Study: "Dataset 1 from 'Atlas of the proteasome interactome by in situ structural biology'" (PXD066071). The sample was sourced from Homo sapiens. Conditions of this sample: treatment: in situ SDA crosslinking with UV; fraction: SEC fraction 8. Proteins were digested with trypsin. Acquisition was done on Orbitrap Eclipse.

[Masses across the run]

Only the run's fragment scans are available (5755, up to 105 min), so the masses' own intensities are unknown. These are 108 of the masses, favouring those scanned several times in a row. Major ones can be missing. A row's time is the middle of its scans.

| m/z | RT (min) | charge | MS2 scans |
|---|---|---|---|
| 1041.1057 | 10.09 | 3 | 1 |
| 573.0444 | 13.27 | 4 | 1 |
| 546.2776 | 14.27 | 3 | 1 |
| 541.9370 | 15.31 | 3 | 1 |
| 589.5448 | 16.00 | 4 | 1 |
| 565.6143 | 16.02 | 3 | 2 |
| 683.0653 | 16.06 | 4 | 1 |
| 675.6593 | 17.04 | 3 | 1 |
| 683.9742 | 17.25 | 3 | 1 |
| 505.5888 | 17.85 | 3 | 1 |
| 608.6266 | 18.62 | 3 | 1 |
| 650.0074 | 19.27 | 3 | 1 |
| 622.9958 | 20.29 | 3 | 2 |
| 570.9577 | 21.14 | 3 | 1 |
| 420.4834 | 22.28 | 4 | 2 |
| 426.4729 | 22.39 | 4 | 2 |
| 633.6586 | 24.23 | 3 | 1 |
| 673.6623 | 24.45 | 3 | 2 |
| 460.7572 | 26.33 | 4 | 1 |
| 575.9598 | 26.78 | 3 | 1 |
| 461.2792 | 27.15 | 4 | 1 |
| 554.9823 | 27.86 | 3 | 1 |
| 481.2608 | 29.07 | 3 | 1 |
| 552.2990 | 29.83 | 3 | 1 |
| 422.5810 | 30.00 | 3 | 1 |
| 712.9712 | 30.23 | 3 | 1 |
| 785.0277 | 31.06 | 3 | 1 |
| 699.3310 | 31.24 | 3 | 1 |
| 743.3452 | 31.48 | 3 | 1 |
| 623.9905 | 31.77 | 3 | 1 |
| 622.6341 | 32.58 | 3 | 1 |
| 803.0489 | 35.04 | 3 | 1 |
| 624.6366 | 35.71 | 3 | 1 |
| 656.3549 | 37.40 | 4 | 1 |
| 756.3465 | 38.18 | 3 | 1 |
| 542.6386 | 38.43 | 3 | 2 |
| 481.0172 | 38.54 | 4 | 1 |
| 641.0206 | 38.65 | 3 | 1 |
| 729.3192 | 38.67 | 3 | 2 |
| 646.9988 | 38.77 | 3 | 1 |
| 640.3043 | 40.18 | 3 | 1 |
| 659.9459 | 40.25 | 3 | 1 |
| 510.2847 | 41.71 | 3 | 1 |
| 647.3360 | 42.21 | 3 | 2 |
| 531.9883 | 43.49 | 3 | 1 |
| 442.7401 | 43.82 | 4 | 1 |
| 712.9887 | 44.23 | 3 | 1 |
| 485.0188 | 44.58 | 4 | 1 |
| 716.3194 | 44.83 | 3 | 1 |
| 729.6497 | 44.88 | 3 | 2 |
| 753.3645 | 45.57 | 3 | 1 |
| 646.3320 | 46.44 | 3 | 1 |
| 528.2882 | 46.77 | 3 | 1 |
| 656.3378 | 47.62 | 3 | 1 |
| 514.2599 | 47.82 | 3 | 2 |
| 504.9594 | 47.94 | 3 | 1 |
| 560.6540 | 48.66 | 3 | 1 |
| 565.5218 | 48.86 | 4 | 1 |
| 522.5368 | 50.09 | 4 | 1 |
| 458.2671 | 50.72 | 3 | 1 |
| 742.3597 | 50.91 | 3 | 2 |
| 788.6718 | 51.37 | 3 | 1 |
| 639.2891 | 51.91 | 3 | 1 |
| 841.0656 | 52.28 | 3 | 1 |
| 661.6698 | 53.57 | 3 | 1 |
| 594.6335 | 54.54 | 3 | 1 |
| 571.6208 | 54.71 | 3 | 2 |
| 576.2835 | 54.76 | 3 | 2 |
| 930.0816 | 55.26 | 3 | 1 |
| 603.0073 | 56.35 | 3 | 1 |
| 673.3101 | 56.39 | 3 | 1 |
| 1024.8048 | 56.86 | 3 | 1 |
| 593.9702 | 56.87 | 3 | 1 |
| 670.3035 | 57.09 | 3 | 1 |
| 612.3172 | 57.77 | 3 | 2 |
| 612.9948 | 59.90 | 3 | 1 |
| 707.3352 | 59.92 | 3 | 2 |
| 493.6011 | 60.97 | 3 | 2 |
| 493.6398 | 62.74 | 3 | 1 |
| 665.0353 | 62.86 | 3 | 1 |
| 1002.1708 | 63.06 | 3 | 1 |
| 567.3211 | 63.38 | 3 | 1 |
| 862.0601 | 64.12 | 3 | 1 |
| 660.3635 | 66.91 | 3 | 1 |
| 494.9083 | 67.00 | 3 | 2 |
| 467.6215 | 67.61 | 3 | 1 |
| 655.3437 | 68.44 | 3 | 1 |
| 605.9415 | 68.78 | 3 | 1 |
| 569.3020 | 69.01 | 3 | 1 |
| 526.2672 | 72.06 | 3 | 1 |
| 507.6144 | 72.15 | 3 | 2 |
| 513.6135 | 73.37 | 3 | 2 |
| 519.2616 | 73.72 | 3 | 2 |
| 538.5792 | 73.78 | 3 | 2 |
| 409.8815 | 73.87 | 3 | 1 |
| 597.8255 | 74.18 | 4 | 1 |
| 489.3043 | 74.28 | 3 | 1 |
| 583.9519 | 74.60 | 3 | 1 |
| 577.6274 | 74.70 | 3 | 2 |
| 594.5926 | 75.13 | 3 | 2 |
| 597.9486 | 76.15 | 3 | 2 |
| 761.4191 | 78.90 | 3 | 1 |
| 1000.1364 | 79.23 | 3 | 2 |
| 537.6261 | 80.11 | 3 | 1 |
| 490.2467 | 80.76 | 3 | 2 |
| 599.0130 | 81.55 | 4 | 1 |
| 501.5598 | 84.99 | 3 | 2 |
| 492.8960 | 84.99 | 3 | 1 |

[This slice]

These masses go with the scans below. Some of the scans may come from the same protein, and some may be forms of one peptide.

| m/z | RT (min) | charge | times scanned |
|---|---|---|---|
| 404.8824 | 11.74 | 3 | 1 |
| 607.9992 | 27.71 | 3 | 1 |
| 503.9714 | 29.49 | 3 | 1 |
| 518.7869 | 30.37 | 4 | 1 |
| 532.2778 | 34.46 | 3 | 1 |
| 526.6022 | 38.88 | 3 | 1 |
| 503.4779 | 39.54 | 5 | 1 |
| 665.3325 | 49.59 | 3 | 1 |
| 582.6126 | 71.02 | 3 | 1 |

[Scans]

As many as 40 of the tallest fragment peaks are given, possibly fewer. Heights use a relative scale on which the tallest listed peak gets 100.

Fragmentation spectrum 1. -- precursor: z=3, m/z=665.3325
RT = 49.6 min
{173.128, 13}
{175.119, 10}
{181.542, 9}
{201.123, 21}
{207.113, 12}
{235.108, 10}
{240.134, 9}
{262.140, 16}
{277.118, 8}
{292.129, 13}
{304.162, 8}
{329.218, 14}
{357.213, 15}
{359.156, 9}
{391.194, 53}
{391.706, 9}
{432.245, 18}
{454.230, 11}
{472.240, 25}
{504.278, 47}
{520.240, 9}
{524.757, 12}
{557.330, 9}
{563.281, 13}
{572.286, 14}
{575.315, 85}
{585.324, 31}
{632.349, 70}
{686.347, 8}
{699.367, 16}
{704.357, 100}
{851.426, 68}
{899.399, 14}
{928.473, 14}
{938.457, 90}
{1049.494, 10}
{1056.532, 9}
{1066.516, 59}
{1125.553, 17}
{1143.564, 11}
Proposed peptide: LSGVDINTQQSFEALSER
Probability: 99%
Assignments:
{173.128, 13} <a2>
{175.119, 10} <y1>
{181.542, 9} <?>
{201.123, 21} <b2>
{207.113, 12} <int. SF-CO>
{235.108, 10} <int. SF>
{240.134, 9} <b3-H2O>
{262.140, 16} <?>
{277.118, 8} <int. FE>
{292.129, 13} <?>
{304.162, 8} <y2>
{329.218, 14} <a4>
{357.213, 15} <b4>
{359.156, 9} <int. SGVD>
{391.194, 53} <y3>
{391.706, 9} <?>
{432.245, 18} <?>
{454.230, 11} <b5-H2O>
{472.240, 25} <b5>
{504.278, 47} <y4>
{520.240, 9} <?>
{524.757, 12} <y9-H2O++>
{557.330, 9} <a6>
{563.281, 13} <?>
{572.286, 14} <?>
{575.315, 85} <y5>
{585.324, 31} <b6>
{632.349, 70} <?>
{686.347, 8} <y6-H2O>
{699.367, 16} <b7>
{704.357, 100} <y6>
{851.426, 68} <y7>
{899.399, 14} <?>
{928.473, 14} <b9>
{938.457, 90} <y8>
{1049.494, 10} <y9-NH3>
{1056.532, 9} <b10>
{1066.516, 59} <y9>
{1125.553, 17} <b11-H2O>
{1143.564, 11} <b11>

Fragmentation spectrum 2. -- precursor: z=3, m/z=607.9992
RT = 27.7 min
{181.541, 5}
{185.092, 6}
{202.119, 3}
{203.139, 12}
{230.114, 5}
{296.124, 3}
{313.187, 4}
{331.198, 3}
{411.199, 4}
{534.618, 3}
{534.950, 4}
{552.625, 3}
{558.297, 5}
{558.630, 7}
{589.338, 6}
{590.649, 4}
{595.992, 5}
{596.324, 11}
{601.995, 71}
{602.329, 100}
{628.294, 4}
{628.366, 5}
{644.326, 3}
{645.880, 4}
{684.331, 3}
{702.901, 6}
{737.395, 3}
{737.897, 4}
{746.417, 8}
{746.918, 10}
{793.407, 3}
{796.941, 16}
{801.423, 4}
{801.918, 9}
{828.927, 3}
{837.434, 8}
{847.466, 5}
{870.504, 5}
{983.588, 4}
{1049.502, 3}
Proposed peptide: QTTSNLGHLNKPSIQAL
Probability: 99%
Assignments:
{181.541, 5} <?>
{185.092, 6} <int. PS>
{202.119, 3} <a2>
{203.139, 12} <y2>
{230.114, 5} <b2>
{296.124, 3} <?>
{313.187, 4} <y3-H2O>
{331.198, 3} <y3>
{411.199, 4} <b8-H2O++>
{534.618, 3} <?>
{534.950, 4} <?>
{552.625, 3} <?>
{558.297, 5} <?>
{558.630, 7} <?>
{589.338, 6} <y11++>
{590.649, 4} <?>
{595.992, 5} <?>
{596.324, 11} <?>
{601.995, 71} <precursor-H2O+++>
{602.329, 100} <precursor-NH3+++>
{628.294, 4} <b6-NH3>
{628.366, 5} <y6>
{644.326, 3} <?>
{645.880, 4} <y12++>
{684.331, 3} <b7-H2O>
{702.901, 6} <y13++>
{737.395, 3} <b14-H2O++>
{737.897, 4} <b14-H2O++ iso1>
{746.417, 8} <y14++>
{746.918, 10} <y14++ iso1>
{793.407, 3} <?>
{796.941, 16} <y15++>
{801.423, 4} <b15-H2O++>
{801.918, 9} <b15-NH3++>
{828.927, 3} <?>
{837.434, 8} <b16-NH3++>
{847.466, 5} <y16++>
{870.504, 5} <y8>
{983.588, 4} <y9>
{1049.502, 3} <b10-NH3>

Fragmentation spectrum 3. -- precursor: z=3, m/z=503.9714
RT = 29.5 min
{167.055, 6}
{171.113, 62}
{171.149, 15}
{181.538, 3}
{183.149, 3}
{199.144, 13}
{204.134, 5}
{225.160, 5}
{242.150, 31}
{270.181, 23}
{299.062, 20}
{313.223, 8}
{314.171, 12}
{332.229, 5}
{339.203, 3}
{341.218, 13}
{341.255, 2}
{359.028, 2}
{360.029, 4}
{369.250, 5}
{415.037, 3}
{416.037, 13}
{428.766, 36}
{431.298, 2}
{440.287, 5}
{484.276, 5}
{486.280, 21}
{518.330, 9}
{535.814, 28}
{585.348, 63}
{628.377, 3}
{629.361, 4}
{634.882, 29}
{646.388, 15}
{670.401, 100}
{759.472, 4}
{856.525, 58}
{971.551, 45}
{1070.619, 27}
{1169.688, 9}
Proposed peptide: AVAVVVDPIQSVKGK
Probability: 99%
Assignments:
{167.055, 6} <?>
{171.113, 62} <b2>
{171.149, 15} <int. VV-CO>
{181.538, 3} <?>
{183.149, 3} <?>
{199.144, 13} <int. VV>
{204.134, 5} <y2>
{225.160, 5} <?>
{242.150, 31} <b3>
{270.181, 23} <int. VAV>
{299.062, 20} <?>
{313.223, 8} <a4>
{314.171, 12} <int. VVD>
{332.229, 5} <y3>
{339.203, 3} <int. PIQ>
{341.218, 13} <b4>
{341.255, 2} <?>
{359.028, 2} <?>
{360.029, 4} <?>
{369.250, 5} <int. VAVV>
{415.037, 3} <?>
{416.037, 13} <?>
{428.766, 36} <y8++>
{431.298, 2} <y4>
{440.287, 5} <b5>
{484.276, 5} <?>
{486.280, 21} <y9++>
{518.330, 9} <y5>
{535.814, 28} <y10++>
{585.348, 63} <y11++>
{628.377, 3} <y6-H2O>
{629.361, 4} <y6-NH3>
{634.882, 29} <y12++>
{646.388, 15} <y6>
{670.401, 100} <y13++>
{759.472, 4} <y7>
{856.525, 58} <y8>
{971.551, 45} <y9>
{1070.619, 27} <y10>
{1169.688, 9} <y11>

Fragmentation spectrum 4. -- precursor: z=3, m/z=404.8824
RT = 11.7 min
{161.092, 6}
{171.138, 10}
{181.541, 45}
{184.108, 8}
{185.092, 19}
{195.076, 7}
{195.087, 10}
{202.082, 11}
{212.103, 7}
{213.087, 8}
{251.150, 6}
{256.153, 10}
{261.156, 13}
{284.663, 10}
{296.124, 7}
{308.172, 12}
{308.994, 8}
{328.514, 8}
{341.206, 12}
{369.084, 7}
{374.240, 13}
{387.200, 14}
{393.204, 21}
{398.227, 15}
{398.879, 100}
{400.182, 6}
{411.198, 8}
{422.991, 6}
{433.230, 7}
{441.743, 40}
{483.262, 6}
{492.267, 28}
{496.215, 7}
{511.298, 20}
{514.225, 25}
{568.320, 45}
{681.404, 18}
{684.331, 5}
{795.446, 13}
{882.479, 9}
Compared with scan 2, the neutral mass is about 609.35 Da lighter. Shifted by that mass, divided by the ion's charge: scan 2's y8 to 261.156 (y2 here), y9 to 374.240 (y3 here), y11++ to 284.663 (y5++ here), y12++ to 341.206 (y6++ here), y13++ to 398.227 (y7++ here).
Proposed peptide: QTTSNLGHLNK
Probability: 99%
Assignments:
{161.092, 6} <?>
{171.138, 10} <?>
{181.541, 45} <?>
{184.108, 8} <?>
{185.092, 19} <?>
{195.076, 7} <?>
{195.087, 10} <int. GH>
{202.082, 11} <int. SN>
{212.103, 7} <b2-H2O>
{213.087, 8} <b2-NH3>
{251.150, 6} <int. HL>
{256.153, 10} <y4++>
{261.156, 13} <y2>
{284.663, 10} <y5++>
{296.124, 7} <?>
{308.172, 12} <int. LGH>
{308.994, 8} <?>
{328.514, 8} <y9+++>
{341.206, 12} <y6++>
{369.084, 7} <?>
{374.240, 13} <y3>
{387.200, 14} <?>
{393.204, 21} <?>
{398.227, 15} <y7++>
{398.879, 100} <precursor-H2O+++>
{400.182, 6} <b4-H2O>
{411.198, 8} <b8-H2O++>
{422.991, 6} <?>
{433.230, 7} <y8-NH3++>
{441.743, 40} <y8++>
{483.262, 6} <y9-H2O++>
{492.267, 28} <y9++>
{496.215, 7} <?>
{511.298, 20} <y4>
{514.225, 25} <b5-H2O>
{568.320, 45} <y5>
{681.404, 18} <y6>
{684.331, 5} <b7-H2O>
{795.446, 13} <y7>
{882.479, 9} <y8>

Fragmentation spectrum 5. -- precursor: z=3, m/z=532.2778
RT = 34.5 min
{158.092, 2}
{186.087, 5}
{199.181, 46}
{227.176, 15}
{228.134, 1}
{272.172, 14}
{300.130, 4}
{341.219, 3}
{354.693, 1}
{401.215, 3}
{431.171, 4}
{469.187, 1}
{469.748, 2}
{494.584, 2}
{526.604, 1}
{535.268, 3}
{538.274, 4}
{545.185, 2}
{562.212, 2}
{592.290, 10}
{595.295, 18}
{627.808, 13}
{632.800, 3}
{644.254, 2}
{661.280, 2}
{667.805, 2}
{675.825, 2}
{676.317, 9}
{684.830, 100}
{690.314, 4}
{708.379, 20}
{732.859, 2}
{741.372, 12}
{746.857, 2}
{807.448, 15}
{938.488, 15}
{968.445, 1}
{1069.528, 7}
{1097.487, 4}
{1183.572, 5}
Proposed peptide: LINANMMVLGHEPR
Probability: 99%
Assignments:
{158.092, 2} <y1-NH3>
{186.087, 5} <int. NA>
{199.181, 46} <a2>
{227.176, 15} <b2>
{228.134, 1} <int. IN>
{272.172, 14} <y2>
{300.130, 4} <int. NAN>
{341.219, 3} <b3>
{354.693, 1} <y6++>
{401.215, 3} <y3>
{431.171, 4} <int. NANM>
{469.187, 1} <?>
{469.748, 2} <y8++>
{494.584, 2} <y13+++>
{526.604, 1} <precursor-NH3+++>
{535.268, 3} <y9++>
{538.274, 4} <y4>
{545.185, 2} <?>
{562.212, 2} <?>
{592.290, 10} <y10++>
{595.295, 18} <y5>
{627.808, 13} <y11++>
{632.800, 3} <?>
{644.254, 2} <?>
{661.280, 2} <?>
{667.805, 2} <?>
{675.825, 2} <y12-H2O++>
{676.317, 9} <y12-NH3++>
{684.830, 100} <y12++>
{690.314, 4} <?>
{708.379, 20} <y6>
{732.859, 2} <y13-NH3++>
{741.372, 12} <y13++>
{746.857, 2} <?>
{807.448, 15} <y7>
{938.488, 15} <y8>
{968.445, 1} <?>
{1069.528, 7} <y9>
{1097.487, 4} <?>
{1183.572, 5} <y10>

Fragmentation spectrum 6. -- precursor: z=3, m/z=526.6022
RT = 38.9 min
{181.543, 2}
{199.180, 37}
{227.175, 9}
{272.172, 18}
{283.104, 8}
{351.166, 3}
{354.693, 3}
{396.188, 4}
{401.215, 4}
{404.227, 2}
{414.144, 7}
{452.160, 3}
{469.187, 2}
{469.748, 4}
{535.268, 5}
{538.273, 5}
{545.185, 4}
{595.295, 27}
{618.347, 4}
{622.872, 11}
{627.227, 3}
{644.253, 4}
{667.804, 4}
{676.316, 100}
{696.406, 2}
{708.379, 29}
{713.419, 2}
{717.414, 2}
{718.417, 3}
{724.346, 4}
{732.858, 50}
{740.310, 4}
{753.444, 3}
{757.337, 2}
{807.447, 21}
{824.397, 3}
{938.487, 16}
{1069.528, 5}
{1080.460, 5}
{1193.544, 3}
Proposed peptide: LIN[-17.0265]ANMMVLGHEPR
Probability: 35%
Runners-up: LINAN[-17.0265]MMVLGHEPR, probability 35%; something else, probability 30%
Assignments, taking the likeliest candidate:
{181.543, 2} <?>
{199.180, 37} <a2>
{227.175, 9} <b2>
{272.172, 18} <y2>
{283.104, 8} <int. N[-17.0265]AN>
{351.166, 3} <?>
{354.693, 3} <y6++>
{396.188, 4} <int. IN[-17.0265]AN>
{401.215, 4} <y3>
{404.227, 2} <y7++>
{414.144, 7} <int. N[-17.0265]ANM>
{452.160, 3} <?>
{469.187, 2} <?>
{469.748, 4} <y8++>
{535.268, 5} <y9++>
{538.273, 5} <y4>
{545.185, 4} <?>
{595.295, 27} <y5>
{618.347, 4} <?>
{622.872, 11} <?>
{627.227, 3} <?>
{644.253, 4} <?>
{667.804, 4} <y12-NH3++>
{676.316, 100} <y12++>
{696.406, 2} <?>
{708.379, 29} <y6>
{713.419, 2} <?>
{717.414, 2} <?>
{718.417, 3} <?>
{724.346, 4} <y13-NH3++>
{732.858, 50} <y13++>
{740.310, 4} <?>
{753.444, 3} <?>
{757.337, 2} <?>
{807.447, 21} <y7>
{824.397, 3} <?>
{938.487, 16} <y8>
{1069.528, 5} <y9>
{1080.460, 5} <?>
{1193.544, 3} <?>

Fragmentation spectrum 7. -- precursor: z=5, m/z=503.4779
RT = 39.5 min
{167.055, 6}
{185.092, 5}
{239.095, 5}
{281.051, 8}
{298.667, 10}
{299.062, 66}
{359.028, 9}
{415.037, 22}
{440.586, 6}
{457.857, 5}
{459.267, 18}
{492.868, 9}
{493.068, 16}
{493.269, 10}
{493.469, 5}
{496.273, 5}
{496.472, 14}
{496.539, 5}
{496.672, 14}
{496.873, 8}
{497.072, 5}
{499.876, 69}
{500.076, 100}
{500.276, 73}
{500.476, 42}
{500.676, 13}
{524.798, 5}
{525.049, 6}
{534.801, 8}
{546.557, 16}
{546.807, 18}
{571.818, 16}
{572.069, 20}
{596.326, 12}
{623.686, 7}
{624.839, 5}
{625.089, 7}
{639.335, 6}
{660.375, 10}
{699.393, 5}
Proposed peptide: QTTSNLGHLNKPSIQ[+0.9840]ALIHGLNR
Probability: 30%
Runners-up: something else, probability 70%
Assignments:
{167.055, 6} <?>
{185.092, 5} <?>
{239.095, 5} <?>
{281.051, 8} <?>
{298.667, 10} <y5++>
{299.062, 66} <?>
{359.028, 9} <?>
{415.037, 22} <?>
{440.586, 6} <y12+++>
{457.857, 5} <?>
{459.267, 18} <y4>
{492.868, 9} <?>
{493.068, 16} <?>
{493.269, 10} <?>
{493.469, 5} <?>
{496.273, 5} <?>
{496.472, 14} <?>
{496.539, 5} <?>
{496.672, 14} <?>
{496.873, 8} <?>
{497.072, 5} <?>
{499.876, 69} <precursor-H2O^5>
{500.076, 100} <precursor-NH3^5>
{500.276, 73} <precursor-NH3^5 iso1>
{500.476, 42} <precursor-NH3^5 iso2>
{500.676, 13} <precursor-NH3^5 iso3>
{524.798, 5} <?>
{525.049, 6} <?>
{534.801, 8} <?>
{546.557, 16} <?>
{546.807, 18} <?>
{571.818, 16} <?>
{572.069, 20} <?>
{596.326, 12} <y5>
{623.686, 7} <y17+++>
{624.839, 5} <?>
{625.089, 7} <?>
{639.335, 6} <?>
{660.375, 10} <y12++>
{699.393, 5} <y19+++>

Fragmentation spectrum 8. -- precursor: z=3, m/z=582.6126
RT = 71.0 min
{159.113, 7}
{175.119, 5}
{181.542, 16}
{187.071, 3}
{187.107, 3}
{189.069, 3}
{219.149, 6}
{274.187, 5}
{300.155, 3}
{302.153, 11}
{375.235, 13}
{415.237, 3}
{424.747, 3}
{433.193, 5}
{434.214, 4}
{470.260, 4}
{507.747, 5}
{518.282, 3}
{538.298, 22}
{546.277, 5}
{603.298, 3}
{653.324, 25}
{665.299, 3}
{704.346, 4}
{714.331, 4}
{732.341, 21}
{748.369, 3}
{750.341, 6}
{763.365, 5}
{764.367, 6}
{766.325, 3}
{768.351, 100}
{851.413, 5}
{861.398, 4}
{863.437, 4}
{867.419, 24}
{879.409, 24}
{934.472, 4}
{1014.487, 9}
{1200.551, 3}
Proposed peptide: MGLMLGEFVDDYTVR
Probability: 99%
Assignments:
{159.113, 7} <?>
{175.119, 5} <y1>
{181.542, 16} <?>
{187.071, 3} <int. GE>
{187.107, 3} <?>
{189.069, 3} <b2>
{219.149, 6} <?>
{274.187, 5} <y2>
{300.155, 3} <int. LGE>
{302.153, 11} <b3>
{375.235, 13} <y3>
{415.237, 3} <int. GLML>
{424.747, 3} <?>
{433.193, 5} <b4>
{434.214, 4} <y7++>
{470.260, 4} <?>
{507.747, 5} <y8++>
{518.282, 3} <a5>
{538.298, 22} <y4>
{546.277, 5} <b5>
{603.298, 3} <b6>
{653.324, 25} <y5>
{665.299, 3} <?>
{704.346, 4} <a7>
{714.331, 4} <b7-H2O>
{732.341, 21} <b7>
{748.369, 3} <?>
{750.341, 6} <y6-H2O>
{763.365, 5} <?>
{764.367, 6} <?>
{766.325, 3} <?>
{768.351, 100} <y6>
{851.413, 5} <a8>
{861.398, 4} <b8-H2O>
{863.437, 4} <?>
{867.419, 24} <y7>
{879.409, 24} <b8>
{934.472, 4} <?>
{1014.487, 9} <y8>
{1200.551, 3} <y10>

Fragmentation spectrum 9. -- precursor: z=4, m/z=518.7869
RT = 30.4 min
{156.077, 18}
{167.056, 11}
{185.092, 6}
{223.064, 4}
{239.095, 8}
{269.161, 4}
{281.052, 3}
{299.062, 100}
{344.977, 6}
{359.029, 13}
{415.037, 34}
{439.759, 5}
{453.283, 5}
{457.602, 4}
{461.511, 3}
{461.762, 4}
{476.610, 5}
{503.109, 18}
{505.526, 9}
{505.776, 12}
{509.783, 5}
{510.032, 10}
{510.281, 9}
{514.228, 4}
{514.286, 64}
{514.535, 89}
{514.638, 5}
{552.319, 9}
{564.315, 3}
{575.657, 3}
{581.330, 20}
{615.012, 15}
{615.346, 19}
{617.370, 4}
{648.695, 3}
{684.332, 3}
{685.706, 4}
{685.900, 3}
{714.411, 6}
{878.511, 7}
Compared with scan 2, the neutral mass is about 250.14 Da heavier. Shifted by that mass, divided by the ion's charge: that scan's y2 to 453.283 (y4 here), y6 to 878.511 (y8 here), y11++ to 714.411 (y13++ here).
Proposed peptide: QTTSNLGHLNKPSIQALIH
Probability: 99%
Assignments:
{156.077, 18} <y1>
{167.056, 11} <?>
{185.092, 6} <int. PS>
{223.064, 4} <?>
{239.095, 8} <?>
{269.161, 4} <y2>
{281.052, 3} <?>
{299.062, 100} <?>
{344.977, 6} <?>
{359.029, 13} <?>
{415.037, 34} <?>
{439.759, 5} <y8++>
{453.283, 5} <y4>
{457.602, 4} <y12+++>
{461.511, 3} <y17++++>
{461.762, 4} <y17++++ iso1>
{476.610, 5} <y13+++>
{503.109, 18} <?>
{505.526, 9} <?>
{505.776, 12} <?>
{509.783, 5} <?>
{510.032, 10} <?>
{510.281, 9} <?>
{514.228, 4} <b5-H2O>
{514.286, 64} <precursor-H2O++++>
{514.535, 89} <precursor-NH3++++>
{514.638, 5} <?>
{552.319, 9} <y15+++>
{564.315, 3} <y5-NH3>
{575.657, 3} <?>
{581.330, 20} <?>
{615.012, 15} <y17+++>
{615.346, 19} <y17+++ iso1>
{617.370, 4} <y11++>
{648.695, 3} <y18+++>
{684.332, 3} <b7-H2O>
{685.706, 4} <?>
{685.900, 3} <y12++>
{714.411, 6} <y13++>
{878.511, 7} <y8>

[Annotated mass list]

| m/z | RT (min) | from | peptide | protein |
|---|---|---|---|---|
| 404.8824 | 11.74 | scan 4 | QTTSNLGHLNK | PSMD14 |
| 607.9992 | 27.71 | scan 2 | QTTSNLGHLNKPSIQAL | PSMD14 |
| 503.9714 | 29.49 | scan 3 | AVAVVVDPIQSVKGK | PSMD14 |
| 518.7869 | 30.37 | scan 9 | QTTSNLGHLNKPSIQALIH | PSMD14 |
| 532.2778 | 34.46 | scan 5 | LINANMMVLGHEPR | PSMD14 |
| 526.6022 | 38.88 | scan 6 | LIN[-17.0265]ANMMVLGHEPR (only a guess) | PSMD14, if the peptide is right |
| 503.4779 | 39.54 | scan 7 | QTTSNLGHLNKPSIQ[+0.9840]ALIHGLNR (only a guess) | PSMD14, if the peptide is right |
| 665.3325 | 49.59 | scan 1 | LSGVDINTQQSFEALSER | PSMD14 |
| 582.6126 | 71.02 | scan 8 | MGLMLGEFVDDYTVR | PSMD14 |

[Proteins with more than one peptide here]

- Scans 1, 2, 3, 4, 5, 8 and 9: 7 peptides of 26S proteasome non-ATPase regulatory subunit 14 (PSMD14, O00487). These scans cover residues 54-68, 122-154 and 162-194 of its 310 residues. Scans 6 and 7 may belong here too.